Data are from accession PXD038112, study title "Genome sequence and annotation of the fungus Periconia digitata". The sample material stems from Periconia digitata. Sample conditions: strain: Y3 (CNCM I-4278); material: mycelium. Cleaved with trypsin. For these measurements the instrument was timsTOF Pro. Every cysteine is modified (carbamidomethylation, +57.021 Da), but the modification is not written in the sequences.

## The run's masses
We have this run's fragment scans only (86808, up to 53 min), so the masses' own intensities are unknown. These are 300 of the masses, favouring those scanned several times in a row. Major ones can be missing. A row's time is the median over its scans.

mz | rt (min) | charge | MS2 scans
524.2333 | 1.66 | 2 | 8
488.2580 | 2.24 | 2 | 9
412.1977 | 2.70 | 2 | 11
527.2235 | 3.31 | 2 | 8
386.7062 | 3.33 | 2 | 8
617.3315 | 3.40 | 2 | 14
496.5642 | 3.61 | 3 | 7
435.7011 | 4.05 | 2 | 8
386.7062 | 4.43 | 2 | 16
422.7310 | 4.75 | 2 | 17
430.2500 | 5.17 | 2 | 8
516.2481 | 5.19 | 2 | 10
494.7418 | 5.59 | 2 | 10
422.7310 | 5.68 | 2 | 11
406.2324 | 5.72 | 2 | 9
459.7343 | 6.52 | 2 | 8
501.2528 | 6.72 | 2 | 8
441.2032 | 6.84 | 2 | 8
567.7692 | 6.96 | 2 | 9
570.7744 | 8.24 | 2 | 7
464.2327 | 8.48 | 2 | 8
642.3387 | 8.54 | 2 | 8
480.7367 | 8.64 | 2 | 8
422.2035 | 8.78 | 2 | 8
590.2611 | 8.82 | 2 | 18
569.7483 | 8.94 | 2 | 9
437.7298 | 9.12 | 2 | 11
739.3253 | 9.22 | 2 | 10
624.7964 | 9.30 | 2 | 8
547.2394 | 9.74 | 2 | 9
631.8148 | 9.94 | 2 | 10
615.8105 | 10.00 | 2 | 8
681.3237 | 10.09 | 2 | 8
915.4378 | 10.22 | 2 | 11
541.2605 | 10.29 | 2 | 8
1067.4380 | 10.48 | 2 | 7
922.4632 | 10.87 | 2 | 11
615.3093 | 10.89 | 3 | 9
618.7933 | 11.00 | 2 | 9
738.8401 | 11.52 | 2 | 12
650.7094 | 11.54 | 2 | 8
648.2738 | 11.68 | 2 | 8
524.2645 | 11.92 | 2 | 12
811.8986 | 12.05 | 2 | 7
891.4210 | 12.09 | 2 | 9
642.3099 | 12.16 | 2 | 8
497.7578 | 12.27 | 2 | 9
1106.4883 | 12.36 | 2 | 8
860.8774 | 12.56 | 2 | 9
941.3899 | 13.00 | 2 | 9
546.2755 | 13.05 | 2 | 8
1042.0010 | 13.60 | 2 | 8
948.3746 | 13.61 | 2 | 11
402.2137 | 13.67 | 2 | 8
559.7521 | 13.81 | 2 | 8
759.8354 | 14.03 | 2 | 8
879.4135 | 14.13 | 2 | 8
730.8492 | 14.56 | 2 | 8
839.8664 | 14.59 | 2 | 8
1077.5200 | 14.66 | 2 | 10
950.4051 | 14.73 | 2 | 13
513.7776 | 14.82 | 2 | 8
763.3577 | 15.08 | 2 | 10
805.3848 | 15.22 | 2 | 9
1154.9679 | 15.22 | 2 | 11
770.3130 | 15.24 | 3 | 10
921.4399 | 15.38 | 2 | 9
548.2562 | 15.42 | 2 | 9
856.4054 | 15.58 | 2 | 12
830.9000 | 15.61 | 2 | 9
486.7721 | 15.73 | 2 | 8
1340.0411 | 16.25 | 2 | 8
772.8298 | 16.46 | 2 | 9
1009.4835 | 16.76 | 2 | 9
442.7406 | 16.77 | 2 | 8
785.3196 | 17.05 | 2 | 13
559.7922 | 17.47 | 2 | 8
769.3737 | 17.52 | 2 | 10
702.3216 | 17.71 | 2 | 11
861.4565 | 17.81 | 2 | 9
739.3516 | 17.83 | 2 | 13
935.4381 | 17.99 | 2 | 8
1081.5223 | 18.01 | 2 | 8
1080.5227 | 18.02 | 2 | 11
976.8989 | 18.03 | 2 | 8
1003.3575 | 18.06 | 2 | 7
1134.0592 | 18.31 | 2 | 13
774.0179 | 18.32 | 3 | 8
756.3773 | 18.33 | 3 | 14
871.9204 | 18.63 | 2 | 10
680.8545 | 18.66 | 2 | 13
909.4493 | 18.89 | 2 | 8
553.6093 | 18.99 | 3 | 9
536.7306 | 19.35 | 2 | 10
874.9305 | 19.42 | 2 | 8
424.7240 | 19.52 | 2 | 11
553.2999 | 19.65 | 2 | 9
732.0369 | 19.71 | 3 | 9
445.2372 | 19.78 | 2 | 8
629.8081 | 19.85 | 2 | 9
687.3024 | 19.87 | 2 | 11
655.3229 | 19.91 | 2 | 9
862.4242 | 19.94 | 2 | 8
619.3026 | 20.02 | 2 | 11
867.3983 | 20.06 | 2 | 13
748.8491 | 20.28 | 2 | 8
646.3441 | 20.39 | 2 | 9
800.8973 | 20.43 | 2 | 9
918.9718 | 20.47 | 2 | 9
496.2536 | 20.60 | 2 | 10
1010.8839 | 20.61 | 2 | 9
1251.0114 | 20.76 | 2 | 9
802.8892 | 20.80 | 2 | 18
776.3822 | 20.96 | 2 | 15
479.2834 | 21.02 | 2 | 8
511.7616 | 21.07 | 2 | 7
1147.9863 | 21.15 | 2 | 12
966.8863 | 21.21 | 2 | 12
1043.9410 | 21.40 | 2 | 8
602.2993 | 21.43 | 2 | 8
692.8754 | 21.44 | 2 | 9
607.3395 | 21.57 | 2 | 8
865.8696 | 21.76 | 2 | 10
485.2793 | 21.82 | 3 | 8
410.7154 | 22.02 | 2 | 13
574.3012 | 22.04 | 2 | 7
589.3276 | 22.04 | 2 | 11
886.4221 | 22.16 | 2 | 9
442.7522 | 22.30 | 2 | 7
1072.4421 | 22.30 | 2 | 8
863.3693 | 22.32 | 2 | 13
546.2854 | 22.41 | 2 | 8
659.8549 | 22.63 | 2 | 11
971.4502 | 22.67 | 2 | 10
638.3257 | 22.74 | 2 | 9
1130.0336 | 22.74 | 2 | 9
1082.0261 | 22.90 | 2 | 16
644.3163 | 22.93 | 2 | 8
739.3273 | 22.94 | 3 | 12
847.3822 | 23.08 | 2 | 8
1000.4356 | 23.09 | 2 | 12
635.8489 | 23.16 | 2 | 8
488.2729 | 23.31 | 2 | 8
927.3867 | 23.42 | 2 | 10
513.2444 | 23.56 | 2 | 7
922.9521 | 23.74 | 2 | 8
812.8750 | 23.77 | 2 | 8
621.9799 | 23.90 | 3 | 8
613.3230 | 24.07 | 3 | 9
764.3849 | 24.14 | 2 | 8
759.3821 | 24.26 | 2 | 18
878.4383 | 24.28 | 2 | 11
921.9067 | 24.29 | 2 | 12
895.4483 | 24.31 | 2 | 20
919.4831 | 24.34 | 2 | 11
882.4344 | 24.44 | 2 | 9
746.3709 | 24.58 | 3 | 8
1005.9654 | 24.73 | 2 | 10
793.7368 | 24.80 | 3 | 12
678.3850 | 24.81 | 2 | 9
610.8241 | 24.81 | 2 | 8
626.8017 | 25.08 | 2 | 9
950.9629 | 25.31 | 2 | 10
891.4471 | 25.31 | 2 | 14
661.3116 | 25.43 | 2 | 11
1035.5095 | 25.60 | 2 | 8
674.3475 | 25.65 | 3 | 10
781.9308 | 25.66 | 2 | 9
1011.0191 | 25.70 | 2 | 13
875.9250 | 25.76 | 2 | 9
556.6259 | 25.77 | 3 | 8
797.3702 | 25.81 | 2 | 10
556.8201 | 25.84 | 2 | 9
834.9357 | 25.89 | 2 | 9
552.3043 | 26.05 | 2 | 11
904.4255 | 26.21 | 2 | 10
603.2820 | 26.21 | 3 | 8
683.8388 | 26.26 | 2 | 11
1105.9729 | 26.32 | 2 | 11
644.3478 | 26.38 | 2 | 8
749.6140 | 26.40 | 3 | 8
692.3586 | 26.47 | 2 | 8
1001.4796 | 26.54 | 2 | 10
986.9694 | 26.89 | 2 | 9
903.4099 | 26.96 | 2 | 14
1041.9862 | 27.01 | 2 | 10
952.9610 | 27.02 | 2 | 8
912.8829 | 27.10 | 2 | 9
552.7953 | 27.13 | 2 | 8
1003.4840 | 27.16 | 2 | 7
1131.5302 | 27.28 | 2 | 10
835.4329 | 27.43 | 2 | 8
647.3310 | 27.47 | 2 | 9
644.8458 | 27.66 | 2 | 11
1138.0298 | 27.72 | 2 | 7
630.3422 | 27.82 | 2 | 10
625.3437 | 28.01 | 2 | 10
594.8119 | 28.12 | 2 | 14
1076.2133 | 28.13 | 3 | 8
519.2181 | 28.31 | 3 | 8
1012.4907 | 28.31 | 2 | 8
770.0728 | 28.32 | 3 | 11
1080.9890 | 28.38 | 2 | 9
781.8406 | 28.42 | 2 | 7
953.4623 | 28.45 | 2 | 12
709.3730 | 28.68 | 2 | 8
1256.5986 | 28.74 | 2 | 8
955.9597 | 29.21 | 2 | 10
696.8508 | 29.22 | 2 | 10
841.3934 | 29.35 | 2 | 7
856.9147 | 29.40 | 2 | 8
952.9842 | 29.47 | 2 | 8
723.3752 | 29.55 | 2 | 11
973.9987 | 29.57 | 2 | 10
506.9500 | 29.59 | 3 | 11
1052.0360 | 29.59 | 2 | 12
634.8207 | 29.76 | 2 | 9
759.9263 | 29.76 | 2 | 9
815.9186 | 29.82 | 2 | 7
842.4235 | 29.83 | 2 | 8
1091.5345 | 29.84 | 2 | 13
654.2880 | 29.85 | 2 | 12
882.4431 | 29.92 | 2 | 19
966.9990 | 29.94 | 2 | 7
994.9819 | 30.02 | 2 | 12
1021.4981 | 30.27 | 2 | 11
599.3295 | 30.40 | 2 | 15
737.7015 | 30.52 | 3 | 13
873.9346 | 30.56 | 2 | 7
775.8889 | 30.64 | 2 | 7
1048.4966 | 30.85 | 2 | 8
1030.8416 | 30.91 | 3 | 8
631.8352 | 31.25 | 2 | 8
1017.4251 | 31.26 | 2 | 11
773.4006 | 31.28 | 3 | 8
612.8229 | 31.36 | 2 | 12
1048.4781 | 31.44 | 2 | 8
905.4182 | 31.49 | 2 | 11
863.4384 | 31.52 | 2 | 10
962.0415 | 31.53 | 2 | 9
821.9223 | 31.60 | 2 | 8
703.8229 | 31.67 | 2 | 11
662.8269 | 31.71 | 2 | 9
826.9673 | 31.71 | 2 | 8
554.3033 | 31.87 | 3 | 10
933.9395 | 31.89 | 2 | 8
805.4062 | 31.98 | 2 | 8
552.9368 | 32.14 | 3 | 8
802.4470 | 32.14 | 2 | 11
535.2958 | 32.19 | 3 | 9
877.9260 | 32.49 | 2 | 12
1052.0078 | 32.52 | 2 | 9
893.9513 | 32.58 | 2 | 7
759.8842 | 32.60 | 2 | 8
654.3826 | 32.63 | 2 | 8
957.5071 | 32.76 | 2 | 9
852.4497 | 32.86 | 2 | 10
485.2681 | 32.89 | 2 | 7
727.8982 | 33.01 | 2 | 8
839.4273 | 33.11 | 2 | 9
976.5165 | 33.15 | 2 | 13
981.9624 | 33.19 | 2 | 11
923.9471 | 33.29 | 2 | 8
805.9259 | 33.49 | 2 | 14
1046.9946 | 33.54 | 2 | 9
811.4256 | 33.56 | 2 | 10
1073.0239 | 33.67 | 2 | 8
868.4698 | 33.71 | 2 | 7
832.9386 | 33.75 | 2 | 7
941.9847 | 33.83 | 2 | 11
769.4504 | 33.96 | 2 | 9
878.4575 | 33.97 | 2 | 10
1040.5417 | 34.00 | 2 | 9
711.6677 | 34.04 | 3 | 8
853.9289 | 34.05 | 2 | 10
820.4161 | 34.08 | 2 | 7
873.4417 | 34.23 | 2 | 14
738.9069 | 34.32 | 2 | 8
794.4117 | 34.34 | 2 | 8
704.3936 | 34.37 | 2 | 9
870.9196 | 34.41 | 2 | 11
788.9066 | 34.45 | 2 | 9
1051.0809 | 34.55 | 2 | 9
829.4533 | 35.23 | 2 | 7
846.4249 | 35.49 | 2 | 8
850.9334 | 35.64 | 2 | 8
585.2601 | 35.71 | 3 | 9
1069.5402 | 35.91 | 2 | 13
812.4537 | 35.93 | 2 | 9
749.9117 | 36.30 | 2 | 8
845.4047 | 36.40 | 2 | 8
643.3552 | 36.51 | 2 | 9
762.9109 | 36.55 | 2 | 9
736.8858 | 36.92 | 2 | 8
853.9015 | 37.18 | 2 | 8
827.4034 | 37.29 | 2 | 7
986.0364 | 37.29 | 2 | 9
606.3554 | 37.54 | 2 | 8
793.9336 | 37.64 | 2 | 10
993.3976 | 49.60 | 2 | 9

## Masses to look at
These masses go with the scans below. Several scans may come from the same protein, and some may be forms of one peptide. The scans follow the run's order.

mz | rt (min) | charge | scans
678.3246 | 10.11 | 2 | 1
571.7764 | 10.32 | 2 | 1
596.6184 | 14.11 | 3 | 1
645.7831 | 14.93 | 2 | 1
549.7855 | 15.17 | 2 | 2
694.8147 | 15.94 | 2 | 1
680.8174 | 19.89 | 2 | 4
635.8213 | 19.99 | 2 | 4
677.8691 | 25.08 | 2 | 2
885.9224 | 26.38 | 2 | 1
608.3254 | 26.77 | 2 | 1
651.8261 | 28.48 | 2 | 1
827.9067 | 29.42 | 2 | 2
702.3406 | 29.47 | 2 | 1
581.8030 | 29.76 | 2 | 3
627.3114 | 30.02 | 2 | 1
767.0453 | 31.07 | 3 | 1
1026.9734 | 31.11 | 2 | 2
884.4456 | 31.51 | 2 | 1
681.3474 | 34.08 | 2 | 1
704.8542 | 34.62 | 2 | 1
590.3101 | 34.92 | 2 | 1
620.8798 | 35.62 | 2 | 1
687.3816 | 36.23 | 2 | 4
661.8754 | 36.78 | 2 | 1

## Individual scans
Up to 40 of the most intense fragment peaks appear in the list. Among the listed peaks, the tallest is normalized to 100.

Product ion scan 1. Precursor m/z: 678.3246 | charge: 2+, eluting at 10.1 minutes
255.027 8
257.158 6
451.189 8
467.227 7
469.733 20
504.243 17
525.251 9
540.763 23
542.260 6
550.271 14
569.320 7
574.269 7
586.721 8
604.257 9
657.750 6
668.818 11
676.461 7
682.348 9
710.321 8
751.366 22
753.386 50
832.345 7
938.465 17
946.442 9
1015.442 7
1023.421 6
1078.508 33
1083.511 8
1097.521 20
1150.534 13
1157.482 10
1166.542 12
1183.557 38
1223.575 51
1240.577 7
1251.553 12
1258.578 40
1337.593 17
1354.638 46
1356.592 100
Annotation:
682.348 b7
753.386 b8
938.465 b10
469.733 b10²⁺
1183.557 b13
1240.577 b14
504.243 b11-H2O²⁺
1078.508 b12-H2O
1166.542 b13-NH3
1223.575 b14-NH3
Top hit: HVTTTAAANASASGP
Chance of being right: 80%
From: non-specific serine/threonine protein kinase (PDIGIT_LOCUS10061, A0A9W4UJ77), if the peptide is right

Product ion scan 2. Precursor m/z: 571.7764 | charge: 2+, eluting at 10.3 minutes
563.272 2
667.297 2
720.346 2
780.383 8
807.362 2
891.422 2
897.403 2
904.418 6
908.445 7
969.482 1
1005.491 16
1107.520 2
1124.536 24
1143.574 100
Annotation:
667.297 y5
780.383 y6
908.445 y7
1005.491 y8
897.403 b7
891.422 y7-NH3
Top hit: HPQLEYEAR
Chance of being right: 99%
From: non-specific serine/threonine protein kinase (PDIGIT_LOCUS10061, A0A9W4UJ77)

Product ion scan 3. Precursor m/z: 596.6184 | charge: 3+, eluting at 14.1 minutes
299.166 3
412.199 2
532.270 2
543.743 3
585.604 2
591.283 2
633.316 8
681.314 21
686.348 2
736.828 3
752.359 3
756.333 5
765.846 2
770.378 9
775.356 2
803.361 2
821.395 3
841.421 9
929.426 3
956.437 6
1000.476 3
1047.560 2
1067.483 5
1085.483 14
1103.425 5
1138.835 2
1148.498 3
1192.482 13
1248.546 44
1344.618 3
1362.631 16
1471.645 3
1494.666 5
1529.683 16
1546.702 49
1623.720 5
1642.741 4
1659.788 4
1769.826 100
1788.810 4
Annotation:
532.270 y4
633.316 y5
770.378 y6
841.421 y7
956.437 y8
1085.483 y9
1248.546 y10
681.314 y11²⁺
1546.702 y13
1659.788 y14
299.166 b3
752.359 y6-H2O
412.199 y7-H2O²⁺
1067.483 y9-H2O
1344.618 y11-NH3
736.828 y12-NH3²⁺
1529.683 y13-NH3
1642.741 y14-NH3
821.395 y14-H2O²⁺
686.348 b6-NH3
929.426 b8-H2O
1000.476 b9-H2O
1494.666 b13-H2O
1623.720 b14-H2O
Top hit: QIGQLYEDAHTQQEK
Chance of being right: 99%
From: Sec63-domain-containing protein (PDIGIT_LOCUS2232, A0A9W4U6D7)

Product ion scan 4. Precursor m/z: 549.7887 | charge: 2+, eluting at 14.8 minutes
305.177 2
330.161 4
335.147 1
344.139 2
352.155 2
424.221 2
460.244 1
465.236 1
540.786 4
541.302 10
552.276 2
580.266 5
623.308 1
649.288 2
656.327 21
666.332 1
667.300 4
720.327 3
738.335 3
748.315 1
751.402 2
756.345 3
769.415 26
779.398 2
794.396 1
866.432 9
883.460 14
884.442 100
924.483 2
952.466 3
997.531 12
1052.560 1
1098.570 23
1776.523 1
Annotation: no assignments
Top hit: unknown

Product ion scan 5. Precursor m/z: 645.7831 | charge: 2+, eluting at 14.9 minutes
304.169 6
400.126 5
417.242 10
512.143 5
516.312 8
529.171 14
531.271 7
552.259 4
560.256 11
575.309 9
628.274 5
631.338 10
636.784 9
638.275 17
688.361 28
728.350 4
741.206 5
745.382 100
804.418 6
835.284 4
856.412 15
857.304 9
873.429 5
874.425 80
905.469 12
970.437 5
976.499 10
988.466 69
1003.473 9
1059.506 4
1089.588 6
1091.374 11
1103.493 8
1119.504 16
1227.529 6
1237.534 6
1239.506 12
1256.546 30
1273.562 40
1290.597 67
Annotation:
417.242 y3
516.312 y4
631.338 y5
688.361 y6
745.382 y7
874.425 y8
988.466 y9
1119.504 y10
560.256 y10²⁺
728.350 y7-NH3
856.412 y8-H2O
400.126 b4-NH3
529.171 b5-NH3
857.304 b9-NH3
636.784 p-H2O²⁺
Top hit: GNMNEGGDVLER
Chance of being right: 99%
From: Sec63-domain-containing protein (PDIGIT_LOCUS2232, A0A9W4U6D7)
Probable second peptide in the scan: TTLATQTGTLER, 2+, precursor 646.34. Ions: y5 575.309, y7 804.418, y8 905.469, y9 976.499, y10 1089.588

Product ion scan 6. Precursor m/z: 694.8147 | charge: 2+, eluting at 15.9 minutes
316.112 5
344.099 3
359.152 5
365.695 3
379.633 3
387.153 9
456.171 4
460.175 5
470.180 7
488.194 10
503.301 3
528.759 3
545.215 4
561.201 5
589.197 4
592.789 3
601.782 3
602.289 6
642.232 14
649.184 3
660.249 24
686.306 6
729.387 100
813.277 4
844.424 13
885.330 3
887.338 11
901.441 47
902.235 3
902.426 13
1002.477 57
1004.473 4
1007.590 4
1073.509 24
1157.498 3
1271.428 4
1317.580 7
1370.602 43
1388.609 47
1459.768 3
Annotation:
503.301 y5
729.387 y7
844.424 y8
901.441 y9
1002.477 y10
1073.509 y11
601.782 y12²⁺
1317.580 y13
316.112 b3
387.153 b4
488.194 b5
545.215 b6
660.249 b7
1157.498 b12
528.759 y11-NH3²⁺
592.789 y12-H2O²⁺
470.180 b5-H2O
642.232 b7-H2O
359.152 a4
686.306 p-NH3²⁺
Top hit: ADEATGDPESLAGR
Chance of being right: 99%
From: Sec63-domain-containing protein (PDIGIT_LOCUS2232, A0A9W4U6D7)

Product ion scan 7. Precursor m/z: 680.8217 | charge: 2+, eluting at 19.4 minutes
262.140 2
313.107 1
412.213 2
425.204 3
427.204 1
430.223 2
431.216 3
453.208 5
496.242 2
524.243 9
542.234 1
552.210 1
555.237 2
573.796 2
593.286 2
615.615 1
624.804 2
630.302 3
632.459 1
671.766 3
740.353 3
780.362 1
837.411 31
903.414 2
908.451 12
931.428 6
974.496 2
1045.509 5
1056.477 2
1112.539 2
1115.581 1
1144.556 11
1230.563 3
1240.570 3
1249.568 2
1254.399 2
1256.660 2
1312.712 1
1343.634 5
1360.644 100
Annotation:
262.140 y2
430.223 y4
593.286 y5
740.353 y6
837.411 y7
908.451 y8
1045.509 y9
1144.556 y10
630.302 y11²⁺
453.208 b4
524.243 b5
931.428 b8
412.213 y4-H2O
1360.644 p
Top hit: TDVHAPFYPADK
Chance of being right: 99%
From: Sec63-domain-containing protein (PDIGIT_LOCUS2232, A0A9W4U6D7)

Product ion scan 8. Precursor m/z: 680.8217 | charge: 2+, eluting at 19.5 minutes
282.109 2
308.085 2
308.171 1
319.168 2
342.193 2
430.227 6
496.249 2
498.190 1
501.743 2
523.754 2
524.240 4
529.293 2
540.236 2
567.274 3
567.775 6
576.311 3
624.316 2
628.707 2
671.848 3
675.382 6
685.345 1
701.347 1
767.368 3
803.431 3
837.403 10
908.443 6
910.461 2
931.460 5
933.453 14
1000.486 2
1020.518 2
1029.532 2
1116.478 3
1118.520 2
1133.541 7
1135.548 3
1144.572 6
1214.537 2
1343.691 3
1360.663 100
Same precursor as scan 7 and at about the same time. Recurring here: scan 7's b5, y4, y7, y8 and y10.
Annotation:
430.227 y4
837.403 y7
908.443 y8
1144.572 y10
524.240 b5
1214.537 b11
496.249 a5
Top hit: TDVHAPFYPADK
Chance of being right: 90%
From: Sec63-domain-containing protein (PDIGIT_LOCUS2232, A0A9W4U6D7)

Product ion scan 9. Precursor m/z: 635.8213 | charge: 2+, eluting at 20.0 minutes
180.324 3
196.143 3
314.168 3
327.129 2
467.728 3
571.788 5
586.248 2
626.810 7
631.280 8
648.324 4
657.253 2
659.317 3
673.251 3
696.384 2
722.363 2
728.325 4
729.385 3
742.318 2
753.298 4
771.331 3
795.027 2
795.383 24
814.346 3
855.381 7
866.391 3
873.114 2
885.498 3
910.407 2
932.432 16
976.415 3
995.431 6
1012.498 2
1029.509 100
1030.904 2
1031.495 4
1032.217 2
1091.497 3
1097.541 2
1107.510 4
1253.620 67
Annotation:
648.324 y6
932.432 y8
1029.509 y9
571.788 y10²⁺
795.383 b7
910.407 b8
1107.510 b10-NH3
626.810 p-H2O²⁺
Top hit: QIPHFDGDTIK
Chance of being right: 99%
From: Sec63-domain-containing protein (PDIGIT_LOCUS2232, A0A9W4U6D7)

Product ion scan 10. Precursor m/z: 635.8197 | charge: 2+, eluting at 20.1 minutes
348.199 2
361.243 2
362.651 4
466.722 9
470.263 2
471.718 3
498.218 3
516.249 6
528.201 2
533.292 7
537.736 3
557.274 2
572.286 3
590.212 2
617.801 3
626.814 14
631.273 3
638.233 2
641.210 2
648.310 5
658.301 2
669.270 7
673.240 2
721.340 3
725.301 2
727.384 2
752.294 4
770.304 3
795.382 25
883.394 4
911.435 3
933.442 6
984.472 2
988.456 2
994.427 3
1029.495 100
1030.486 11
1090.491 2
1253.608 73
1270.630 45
Same precursor as scan 9 and at about the same time. The peaks in common include that scan's b7, y6 and y9.
Annotation:
361.243 y3
533.292 y5
648.310 y6
466.722 y8²⁺
1029.495 y9
795.382 b7
721.340 b6-NH3
994.427 b9-NH3
626.814 p-H2O²⁺
1270.630 p
348.199 int(IPH)
Top hit: QIPHFDGDTIK
Chance of being right: 99%
From: Sec63-domain-containing protein (PDIGIT_LOCUS2232, A0A9W4U6D7)

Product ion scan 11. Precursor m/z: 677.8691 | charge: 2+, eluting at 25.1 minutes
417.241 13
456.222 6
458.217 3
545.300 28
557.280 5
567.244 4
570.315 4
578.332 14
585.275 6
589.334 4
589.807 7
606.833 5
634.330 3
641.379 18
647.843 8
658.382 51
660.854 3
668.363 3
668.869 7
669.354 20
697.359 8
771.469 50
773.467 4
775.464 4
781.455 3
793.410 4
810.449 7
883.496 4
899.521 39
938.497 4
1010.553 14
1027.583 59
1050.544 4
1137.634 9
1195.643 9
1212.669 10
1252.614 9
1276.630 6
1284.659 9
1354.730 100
Annotation:
417.241 y3
545.300 y4
658.382 y5
771.469 y6
899.521 y7
1027.583 y8
578.332 y9²⁺
1212.669 y10
606.833 y10²⁺
456.222 b5
697.359 b7
810.449 b8
938.497 b9
1010.553 y8-NH3
1137.634 y9-H2O
1195.643 y10-NH3
567.244 b6-NH3
793.410 b8-NH3
668.869 p-H2O²⁺
669.354 p-NH3²⁺
1354.730 p
Top hit: AAGQQQILQELR
Chance of being right: 99%
From: Sec63-domain-containing protein (PDIGIT_LOCUS2232, A0A9W4U6D7)

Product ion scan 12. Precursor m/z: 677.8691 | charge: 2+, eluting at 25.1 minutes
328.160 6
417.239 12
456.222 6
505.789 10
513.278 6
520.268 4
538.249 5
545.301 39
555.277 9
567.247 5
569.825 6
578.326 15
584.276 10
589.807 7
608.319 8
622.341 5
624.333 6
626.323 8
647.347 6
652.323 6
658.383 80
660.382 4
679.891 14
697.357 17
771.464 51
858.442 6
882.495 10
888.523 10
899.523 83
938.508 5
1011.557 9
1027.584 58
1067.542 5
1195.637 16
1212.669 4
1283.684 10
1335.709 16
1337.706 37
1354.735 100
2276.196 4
The same precursor as scan 11 and at about the same time. The peaks in common include scan 11's y3, y4, y5, y6, y7, y8, y9²⁺ and y10.
Annotation:
417.239 y3
545.301 y4
658.383 y5
771.464 y6
899.523 y7
1027.584 y8
578.326 y9²⁺
1212.669 y10
1283.684 y11
328.160 b4
456.222 b5
584.276 b6
697.357 b7
938.508 b9
1067.542 b10
882.495 y7-NH3
505.789 y8-NH3²⁺
1195.637 y10-NH3
567.247 b6-NH3
1354.735 p
Top hit: AAGQQQILQELR
Chance of being right: 99%
From: Sec63-domain-containing protein (PDIGIT_LOCUS2232, A0A9W4U6D7)

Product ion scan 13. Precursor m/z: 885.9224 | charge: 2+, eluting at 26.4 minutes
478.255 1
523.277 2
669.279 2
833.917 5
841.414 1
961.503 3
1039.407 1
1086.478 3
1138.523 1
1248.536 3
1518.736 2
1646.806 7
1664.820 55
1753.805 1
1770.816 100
Annotation:
841.414 y7
1248.536 y10
1138.523 b10
Top hit: (-17.03)-QIGQLYEDAHTQQEK
Chance of being right: 60%
From: Sec63-domain-containing protein (PDIGIT_LOCUS2232, A0A9W4U6D7), if the peptide is right

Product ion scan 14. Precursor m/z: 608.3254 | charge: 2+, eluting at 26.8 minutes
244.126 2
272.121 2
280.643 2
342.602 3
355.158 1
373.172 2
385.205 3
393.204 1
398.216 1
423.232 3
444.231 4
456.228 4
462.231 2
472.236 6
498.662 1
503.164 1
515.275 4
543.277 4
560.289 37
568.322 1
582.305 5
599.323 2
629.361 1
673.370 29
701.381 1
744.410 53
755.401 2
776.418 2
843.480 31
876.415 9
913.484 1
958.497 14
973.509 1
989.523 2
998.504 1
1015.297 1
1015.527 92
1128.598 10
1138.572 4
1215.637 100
Annotation:
423.232 y3
560.289 y4
673.370 y5
744.410 y6
843.480 y7
958.497 y8
1015.527 y9
1128.598 y10
373.172 b4
472.236 b5
543.277 b6
998.504 y9-NH3
355.158 b4-H2O
515.275 a6
599.323 p-H2O²⁺
1215.637 p
272.121 int(GDV)
385.205 int(LGDV)
398.216 int(IHF)
Top hit: SLGDVAIHFTR
Chance of being right: 99%
From: Sec63-domain-containing protein (PDIGIT_LOCUS2232, A0A9W4U6D7)

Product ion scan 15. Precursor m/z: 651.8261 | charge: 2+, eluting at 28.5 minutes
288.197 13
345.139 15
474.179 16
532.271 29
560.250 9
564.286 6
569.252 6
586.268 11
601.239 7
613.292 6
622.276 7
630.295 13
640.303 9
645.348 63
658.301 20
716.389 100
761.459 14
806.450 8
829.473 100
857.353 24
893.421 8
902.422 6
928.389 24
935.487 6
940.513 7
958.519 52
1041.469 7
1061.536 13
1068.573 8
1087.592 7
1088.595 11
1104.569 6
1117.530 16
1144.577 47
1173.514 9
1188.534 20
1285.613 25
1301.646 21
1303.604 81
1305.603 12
Annotation:
532.271 y4
645.348 y5
716.389 y6
829.473 y7
958.519 y8
1144.577 y10
345.139 b4
474.179 b5
658.301 b7
940.513 y8-H2O
569.252 b6-H2O
Top hit: SAGEELAIEDLR
Chance of being right: 99%
From: Sec63-domain-containing protein (PDIGIT_LOCUS2232, A0A9W4U6D7)

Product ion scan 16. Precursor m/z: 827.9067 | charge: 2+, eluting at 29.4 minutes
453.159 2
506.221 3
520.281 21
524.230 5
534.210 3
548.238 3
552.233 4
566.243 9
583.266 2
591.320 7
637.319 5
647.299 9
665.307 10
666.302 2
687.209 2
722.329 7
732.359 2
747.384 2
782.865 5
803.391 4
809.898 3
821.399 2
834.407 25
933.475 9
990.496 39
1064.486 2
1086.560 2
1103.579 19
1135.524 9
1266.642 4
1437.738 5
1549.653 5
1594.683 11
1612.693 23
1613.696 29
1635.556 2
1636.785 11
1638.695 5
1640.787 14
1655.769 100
Annotation:
520.281 y4
591.320 y5
834.407 y7
933.475 y8
990.496 y9
1103.579 y10
1266.642 y11
552.233 b5
665.307 b6
722.329 b7
821.399 b8
1064.486 b10
1135.524 b11
1086.560 y10-NH3
647.299 b6-H2O
803.391 b8-H2O
524.230 a5
637.319 a6
453.159 int(SDSY)
Top hit: VSDSYLGVDQAPTFR
Chance of being right: 99%
From: Sec63-domain-containing protein (PDIGIT_LOCUS2232, A0A9W4U6D7)

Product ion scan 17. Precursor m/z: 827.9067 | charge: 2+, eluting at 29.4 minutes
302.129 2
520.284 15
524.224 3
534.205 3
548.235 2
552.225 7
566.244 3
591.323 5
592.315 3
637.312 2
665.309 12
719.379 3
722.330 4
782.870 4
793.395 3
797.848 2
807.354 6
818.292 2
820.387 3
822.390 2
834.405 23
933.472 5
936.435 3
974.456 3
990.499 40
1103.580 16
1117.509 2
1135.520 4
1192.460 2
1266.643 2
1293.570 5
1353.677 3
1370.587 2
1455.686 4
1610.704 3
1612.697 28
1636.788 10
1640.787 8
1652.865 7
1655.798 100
Same precursor as scan 16 and at about the same time. Shared peaks include that scan's b11, y4, y5, y7, y8, y9, y10 and y11.
Annotation:
520.284 y4
591.323 y5
719.379 y6
834.405 y7
933.472 y8
990.499 y9
1103.580 y10
1266.643 y11
1353.677 y12
302.129 b3
552.225 b5
665.309 b6
722.330 b7
936.435 b9
1135.520 b11
1117.509 b11-H2O
637.312 a6
Top hit: VSDSYLGVDQAPTFR
Chance of being right: 99%
From: Sec63-domain-containing protein (PDIGIT_LOCUS2232, A0A9W4U6D7)

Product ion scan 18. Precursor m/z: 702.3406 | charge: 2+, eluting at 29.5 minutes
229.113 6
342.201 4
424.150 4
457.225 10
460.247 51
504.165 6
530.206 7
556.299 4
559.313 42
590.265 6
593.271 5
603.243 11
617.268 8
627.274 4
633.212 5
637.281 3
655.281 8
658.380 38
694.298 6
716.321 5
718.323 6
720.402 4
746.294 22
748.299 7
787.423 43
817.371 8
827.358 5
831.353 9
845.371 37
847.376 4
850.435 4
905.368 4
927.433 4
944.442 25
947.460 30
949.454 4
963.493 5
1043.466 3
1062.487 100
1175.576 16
Annotation:
460.247 y4
559.313 y5
658.380 y6
787.423 y7
947.460 y8
1062.487 y9
1175.576 y10
342.201 b3
457.225 b4
617.268 b5
746.294 b6
845.371 b7
944.442 b8
827.358 b7-H2O
817.371 a7
Top hit: DLIDCEVVPTSR
Chance of being right: 99%
From: RRM domain-containing protein (PDIGIT_LOCUS14033, A0A9W4XRE3)

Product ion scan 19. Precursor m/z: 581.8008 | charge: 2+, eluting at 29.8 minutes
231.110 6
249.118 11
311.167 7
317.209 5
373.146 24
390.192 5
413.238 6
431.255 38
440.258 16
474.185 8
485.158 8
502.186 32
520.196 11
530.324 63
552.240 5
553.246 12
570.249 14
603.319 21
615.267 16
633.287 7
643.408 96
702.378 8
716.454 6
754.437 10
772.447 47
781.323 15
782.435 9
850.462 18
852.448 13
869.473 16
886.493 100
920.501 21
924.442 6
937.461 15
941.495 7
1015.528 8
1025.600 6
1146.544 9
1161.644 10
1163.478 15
Annotation:
317.209 y3
431.255 y4
530.324 y5
643.408 y6
772.447 y7
886.493 y8
520.196 b4
633.287 b5
754.437 y7-H2O
869.473 y8-NH3
1015.528 y9-H2O
373.146 b3-H2O
502.186 b4-H2O
615.267 b5-H2O
249.118 a2
Top hit: EFNELVNLGK
Chance of being right: 99%
From: Sec63-domain-containing protein (PDIGIT_LOCUS2232, A0A9W4U6D7)

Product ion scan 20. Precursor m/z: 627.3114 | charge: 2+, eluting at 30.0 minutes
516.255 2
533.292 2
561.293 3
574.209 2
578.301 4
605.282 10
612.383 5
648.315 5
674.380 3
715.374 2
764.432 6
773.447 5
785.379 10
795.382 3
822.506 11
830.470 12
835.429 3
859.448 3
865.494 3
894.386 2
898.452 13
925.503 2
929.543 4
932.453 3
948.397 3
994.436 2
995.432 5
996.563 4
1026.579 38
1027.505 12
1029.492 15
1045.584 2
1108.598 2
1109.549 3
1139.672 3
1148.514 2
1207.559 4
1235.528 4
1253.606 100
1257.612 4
Compared with scan 10, the neutral mass is about 17.02 Da lighter. Shared peaks include scan 10's y5, y6 and y9.
Annotation:
533.292 y5
648.315 y6
795.382 y7
932.453 y8
1029.492 y9
994.436 b9
1253.606 p
Top hit: (-17.03)-QIPHFDGDTIK
Chance of being right: 90%
From: Sec63-domain-containing protein (PDIGIT_LOCUS2232, A0A9W4U6D7)

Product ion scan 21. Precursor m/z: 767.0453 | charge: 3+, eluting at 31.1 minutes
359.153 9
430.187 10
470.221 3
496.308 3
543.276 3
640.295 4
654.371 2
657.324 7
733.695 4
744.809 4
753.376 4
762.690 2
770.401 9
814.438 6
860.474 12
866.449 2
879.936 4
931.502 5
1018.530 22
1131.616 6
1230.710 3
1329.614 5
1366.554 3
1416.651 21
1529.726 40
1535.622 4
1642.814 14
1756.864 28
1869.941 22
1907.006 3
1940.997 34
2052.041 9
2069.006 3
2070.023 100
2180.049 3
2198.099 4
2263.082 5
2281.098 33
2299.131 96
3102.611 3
Annotation:
814.438 y7
1329.614 y12
1416.651 y13
1529.726 y14
1642.814 y15
1756.864 y16
1869.941 y17
1940.997 y18
2070.023 y19
2198.099 y20
359.153 b3
430.187 b4
543.276 b5
657.324 b6
770.401 b7
2052.041 y19-H2O
2180.049 y20-H2O
640.295 b6-NH3
753.376 b7-NH3
866.449 b8-NH3
2299.131 p
470.221 int(DEKP)
Top hit: TQEALNILSGVDEDGDEKPLR
Chance of being right: 99%
From: Sec63-domain-containing protein (PDIGIT_LOCUS2232, A0A9W4U6D7)

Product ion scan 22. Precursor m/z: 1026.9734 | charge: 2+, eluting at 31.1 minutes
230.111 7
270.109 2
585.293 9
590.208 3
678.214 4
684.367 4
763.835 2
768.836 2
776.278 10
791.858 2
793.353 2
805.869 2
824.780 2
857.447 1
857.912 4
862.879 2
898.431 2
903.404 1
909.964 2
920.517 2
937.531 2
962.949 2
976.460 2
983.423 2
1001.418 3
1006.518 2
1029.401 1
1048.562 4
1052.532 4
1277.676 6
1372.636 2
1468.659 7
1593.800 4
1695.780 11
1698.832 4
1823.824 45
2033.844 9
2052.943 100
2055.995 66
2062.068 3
Annotation:
230.111 y2
585.293 y6
684.367 y7
1052.532 y11
1277.676 y13
590.208 b5
776.278 b7
1001.418 b9
1468.659 b14
791.858 b16²⁺
1695.780 b17
1823.824 b18
983.423 b9-H2O
903.404 b18-H2O²⁺
2052.943 p
270.109 int(PDG)
Top hit: DVDMEDAPKPDGVVGGLQPN
Chance of being right: 90%
From: Sec63-domain-containing protein (PDIGIT_LOCUS2232, A0A9W4U6D7)

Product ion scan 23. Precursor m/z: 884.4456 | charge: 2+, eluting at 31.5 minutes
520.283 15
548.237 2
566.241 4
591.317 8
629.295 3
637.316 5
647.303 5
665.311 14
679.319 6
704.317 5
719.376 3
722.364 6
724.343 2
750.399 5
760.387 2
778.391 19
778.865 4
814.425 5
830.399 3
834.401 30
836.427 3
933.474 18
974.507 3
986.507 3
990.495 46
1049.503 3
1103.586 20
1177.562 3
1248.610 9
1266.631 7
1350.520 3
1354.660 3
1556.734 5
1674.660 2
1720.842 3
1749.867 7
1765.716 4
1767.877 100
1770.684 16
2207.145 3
Compared with scan 16, this peptide measures about 113.08 Da heavier. Recurring here: that scan's y4, y5, y7, y8, y9, y10 and y11. Moved by the same mass: scan 16's b5 to 665.311 (b6 here), b6 to 778.391 (b7 here), b10 to 1177.562 (b11 here), b11 to 1248.610 (b12 here).
Annotation:
520.283 y4
591.317 y5
719.376 y6
834.401 y7
933.474 y8
990.495 y9
1103.586 y10
1266.631 y11
665.311 b6
778.391 b7
1049.503 b10
1177.562 b11
1248.610 b12
647.303 b6-H2O
760.387 b7-H2O
637.316 a6
750.399 a7
1767.877 p
Top hit: LVSDSYLGVDQAPTFR
Chance of being right: 99%
From: Sec63-domain-containing protein (PDIGIT_LOCUS2232, A0A9W4U6D7)

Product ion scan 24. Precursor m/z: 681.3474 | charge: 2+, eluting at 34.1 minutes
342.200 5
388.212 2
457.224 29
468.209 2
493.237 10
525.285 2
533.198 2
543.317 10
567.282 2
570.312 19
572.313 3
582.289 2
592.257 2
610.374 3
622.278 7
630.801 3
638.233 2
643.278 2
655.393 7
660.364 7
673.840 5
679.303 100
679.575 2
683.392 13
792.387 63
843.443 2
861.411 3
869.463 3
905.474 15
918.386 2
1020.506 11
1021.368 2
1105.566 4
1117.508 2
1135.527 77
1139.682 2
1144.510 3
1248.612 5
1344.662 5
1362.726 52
Annotation:
493.237 y5
622.278 y6
679.303 y7
792.387 y8
905.474 y9
1020.506 y10
1135.527 y11
1248.612 y12
342.200 b3
457.224 b4
570.312 b5
683.392 b6
869.463 b8
1117.508 y11-H2O
Top hit: LIDDLLGESMGAK
Chance of being right: 99%
From: Sec63-domain-containing protein (PDIGIT_LOCUS2232, A0A9W4U6D7)

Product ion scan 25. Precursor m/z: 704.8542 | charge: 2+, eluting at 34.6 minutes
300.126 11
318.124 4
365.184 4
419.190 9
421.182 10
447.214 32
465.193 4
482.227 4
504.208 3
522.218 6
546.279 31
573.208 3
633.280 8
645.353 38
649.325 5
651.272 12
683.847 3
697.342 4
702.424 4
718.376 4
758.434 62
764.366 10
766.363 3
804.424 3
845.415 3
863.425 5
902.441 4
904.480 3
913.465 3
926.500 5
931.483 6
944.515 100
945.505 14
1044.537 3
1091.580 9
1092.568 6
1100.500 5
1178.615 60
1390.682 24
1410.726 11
Annotation:
447.214 y4
546.279 y5
645.353 y6
758.434 y7
944.515 y8
1091.580 y9
1178.615 y10
318.124 b3
465.193 b4
651.272 b5
764.366 b6
863.425 b7
926.500 y8-H2O
845.415 b7-H2O
421.182 int(SFW)
Top hit: TESFWLVVGDQK
Chance of being right: 99%
From: Sec63-domain-containing protein (PDIGIT_LOCUS2232, A0A9W4U6D7)

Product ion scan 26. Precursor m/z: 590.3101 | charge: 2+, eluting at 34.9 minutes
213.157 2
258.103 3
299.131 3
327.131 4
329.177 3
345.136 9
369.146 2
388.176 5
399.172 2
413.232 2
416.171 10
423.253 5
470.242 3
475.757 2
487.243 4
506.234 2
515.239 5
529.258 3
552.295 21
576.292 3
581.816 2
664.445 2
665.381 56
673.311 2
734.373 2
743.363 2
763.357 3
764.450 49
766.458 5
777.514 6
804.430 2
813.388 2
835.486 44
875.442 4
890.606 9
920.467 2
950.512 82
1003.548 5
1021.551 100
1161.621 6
Annotation:
423.253 y3
552.295 y4
665.381 y5
764.450 y6
835.486 y7
950.512 y8
475.757 y8²⁺
1021.551 y9
345.136 b4
416.171 b5
515.239 b6
1003.548 y9-H2O
327.131 b4-H2O
388.176 a5
487.243 a6
213.157 int(VL)
258.103 int(AAD)
413.232 int(AVLE)
Top hit: SAADAVLEYLK
Chance of being right: 99%
From: Sec63-domain-containing protein (PDIGIT_LOCUS2232, A0A9W4U6D7)

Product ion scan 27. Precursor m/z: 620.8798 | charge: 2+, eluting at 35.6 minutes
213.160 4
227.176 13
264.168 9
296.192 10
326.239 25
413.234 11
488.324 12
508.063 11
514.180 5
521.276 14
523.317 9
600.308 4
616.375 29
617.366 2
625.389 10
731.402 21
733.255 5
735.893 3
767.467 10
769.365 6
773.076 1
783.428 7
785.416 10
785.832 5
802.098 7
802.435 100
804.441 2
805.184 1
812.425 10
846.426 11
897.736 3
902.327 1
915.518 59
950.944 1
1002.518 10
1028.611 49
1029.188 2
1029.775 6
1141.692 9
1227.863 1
Annotation:
488.324 y4
616.375 y5
731.402 y6
802.435 y7
915.518 y8
1028.611 y9
1141.692 y10
213.160 b2
326.239 b3
625.389 b6
785.416 y7-NH3
227.176 int(LL)
Top hit: VLLLADQLISR
Chance of being right: 99%
From: non-specific serine/threonine protein kinase (PDIGIT_LOCUS10061, A0A9W4UJ77)

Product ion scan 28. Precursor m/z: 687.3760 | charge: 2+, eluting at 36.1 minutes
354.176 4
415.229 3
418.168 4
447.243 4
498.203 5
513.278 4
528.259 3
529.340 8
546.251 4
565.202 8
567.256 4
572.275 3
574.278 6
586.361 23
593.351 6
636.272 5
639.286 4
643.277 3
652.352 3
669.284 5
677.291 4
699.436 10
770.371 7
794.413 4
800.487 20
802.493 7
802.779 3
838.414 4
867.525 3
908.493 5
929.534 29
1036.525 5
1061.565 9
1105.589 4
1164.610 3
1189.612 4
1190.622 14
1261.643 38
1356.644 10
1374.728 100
Annotation:
529.340 y4
586.361 y5
800.487 y7
929.534 y8
1189.612 y10
770.371 b7-H2O
Top hit: ALEMETIGQILR
Chance of being right: 90%
From: Sec63-domain-containing protein (PDIGIT_LOCUS2232, A0A9W4U6D7)

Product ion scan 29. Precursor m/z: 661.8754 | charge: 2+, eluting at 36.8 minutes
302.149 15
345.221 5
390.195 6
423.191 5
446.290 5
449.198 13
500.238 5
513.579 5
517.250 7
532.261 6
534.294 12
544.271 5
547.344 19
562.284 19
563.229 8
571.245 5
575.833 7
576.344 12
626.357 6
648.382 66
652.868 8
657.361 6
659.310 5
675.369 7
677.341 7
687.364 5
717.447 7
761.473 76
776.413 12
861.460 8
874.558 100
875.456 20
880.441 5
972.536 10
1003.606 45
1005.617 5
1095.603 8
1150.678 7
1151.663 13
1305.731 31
Annotation:
446.290 y4
547.344 y5
648.382 y6
761.473 y7
874.558 y8
1003.606 y9
1150.678 y10
575.833 y10²⁺
626.357 y11²⁺
449.198 b4
562.284 b5
675.369 b6
776.413 b7
302.149 b3-H2O
544.271 b5-H2O
657.361 b6-H2O
972.536 b9-H2O
652.868 p-H2O²⁺
Top hit: ATFELITTIVSK
Chance of being right: 99%
From: Sec63-domain-containing protein (PDIGIT_LOCUS2232, A0A9W4U6D7)

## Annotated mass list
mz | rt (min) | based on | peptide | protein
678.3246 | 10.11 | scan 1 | HVTTTAAANASASGP (uncertain) | non-specific serine/threonine protein kinase (A0A9W4UJ77), if the peptide is right
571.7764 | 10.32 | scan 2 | HPQLEYEAR | non-specific serine/threonine protein kinase (A0A9W4UJ77)
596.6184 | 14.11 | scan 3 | QIGQLYEDAHTQQEK | Sec63-domain-containing protein (A0A9W4U6D7)
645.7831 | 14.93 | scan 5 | GNMNEGGDVLER | Sec63-domain-containing protein (A0A9W4U6D7)
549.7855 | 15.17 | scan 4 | not assigned | -
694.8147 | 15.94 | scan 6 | ADEATGDPESLAGR | Sec63-domain-containing protein (A0A9W4U6D7)
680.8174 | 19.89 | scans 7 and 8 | TDVHAPFYPADK | Sec63-domain-containing protein (A0A9W4U6D7)
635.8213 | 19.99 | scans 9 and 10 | QIPHFDGDTIK | Sec63-domain-containing protein (A0A9W4U6D7)
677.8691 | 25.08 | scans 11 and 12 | AAGQQQILQELR | Sec63-domain-containing protein (A0A9W4U6D7)
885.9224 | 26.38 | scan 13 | (-17.03)-QIGQLYEDAHTQQEK (uncertain) | Sec63-domain-containing protein (A0A9W4U6D7), if the peptide is right
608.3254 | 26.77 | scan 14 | SLGDVAIHFTR | Sec63-domain-containing protein (A0A9W4U6D7)
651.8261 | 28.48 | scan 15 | SAGEELAIEDLR | Sec63-domain-containing protein (A0A9W4U6D7)
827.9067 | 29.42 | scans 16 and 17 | VSDSYLGVDQAPTFR | Sec63-domain-containing protein (A0A9W4U6D7)
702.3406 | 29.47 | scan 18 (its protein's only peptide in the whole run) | DLIDCEVVPTSR | RRM domain-containing protein (A0A9W4XRE3) (rests on one peptide)
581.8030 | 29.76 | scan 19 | EFNELVNLGK | Sec63-domain-containing protein (A0A9W4U6D7)
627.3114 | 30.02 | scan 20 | (-17.03)-QIPHFDGDTIK | Sec63-domain-containing protein (A0A9W4U6D7)
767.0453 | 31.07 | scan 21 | TQEALNILSGVDEDGDEKPLR | Sec63-domain-containing protein (A0A9W4U6D7)
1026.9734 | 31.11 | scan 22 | DVDMEDAPKPDGVVGGLQPN | Sec63-domain-containing protein (A0A9W4U6D7)
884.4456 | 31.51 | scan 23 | LVSDSYLGVDQAPTFR | Sec63-domain-containing protein (A0A9W4U6D7)
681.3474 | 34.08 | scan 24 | LIDDLLGESMGAK | Sec63-domain-containing protein (A0A9W4U6D7)
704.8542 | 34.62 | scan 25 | TESFWLVVGDQK | Sec63-domain-containing protein (A0A9W4U6D7)
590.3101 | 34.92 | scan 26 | SAADAVLEYLK | Sec63-domain-containing protein (A0A9W4U6D7)
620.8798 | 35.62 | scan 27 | VLLLADQLISR | non-specific serine/threonine protein kinase (A0A9W4UJ77)
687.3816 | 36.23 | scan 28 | ALEMETIGQILR | Sec63-domain-containing protein (A0A9W4U6D7)
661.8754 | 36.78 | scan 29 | ATFELITTIVSK | Sec63-domain-containing protein (A0A9W4U6D7)

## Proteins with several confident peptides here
- Scans 2 and 27: 2 peptides of non-specific serine/threonine protein kinase (PDIGIT_LOCUS10061, A0A9W4UJ77). These scans cover residues 49-57 and 108-118 of its 372 residues. Scan 1 may belong here too.
- Scans 3, 5, 6, 7, 8, 9, 10, 11, 12, 14, 15, 16, 17, 19, 20, 21, 22, 23, 24, 25, 26, 28 and 29: 18 peptides of Sec63-domain-containing protein (PDIGIT_LOCUS2232, A0A9W4U6D7). These scans cover residues 33-46, 75-86, 104-115, 125-158, 170-192, 308-343, 396-407, 437-456, 795-806, 2016-2026, 2115-2138 and 2174-2189 of its 2207 residues. Scan 13 may belong here too.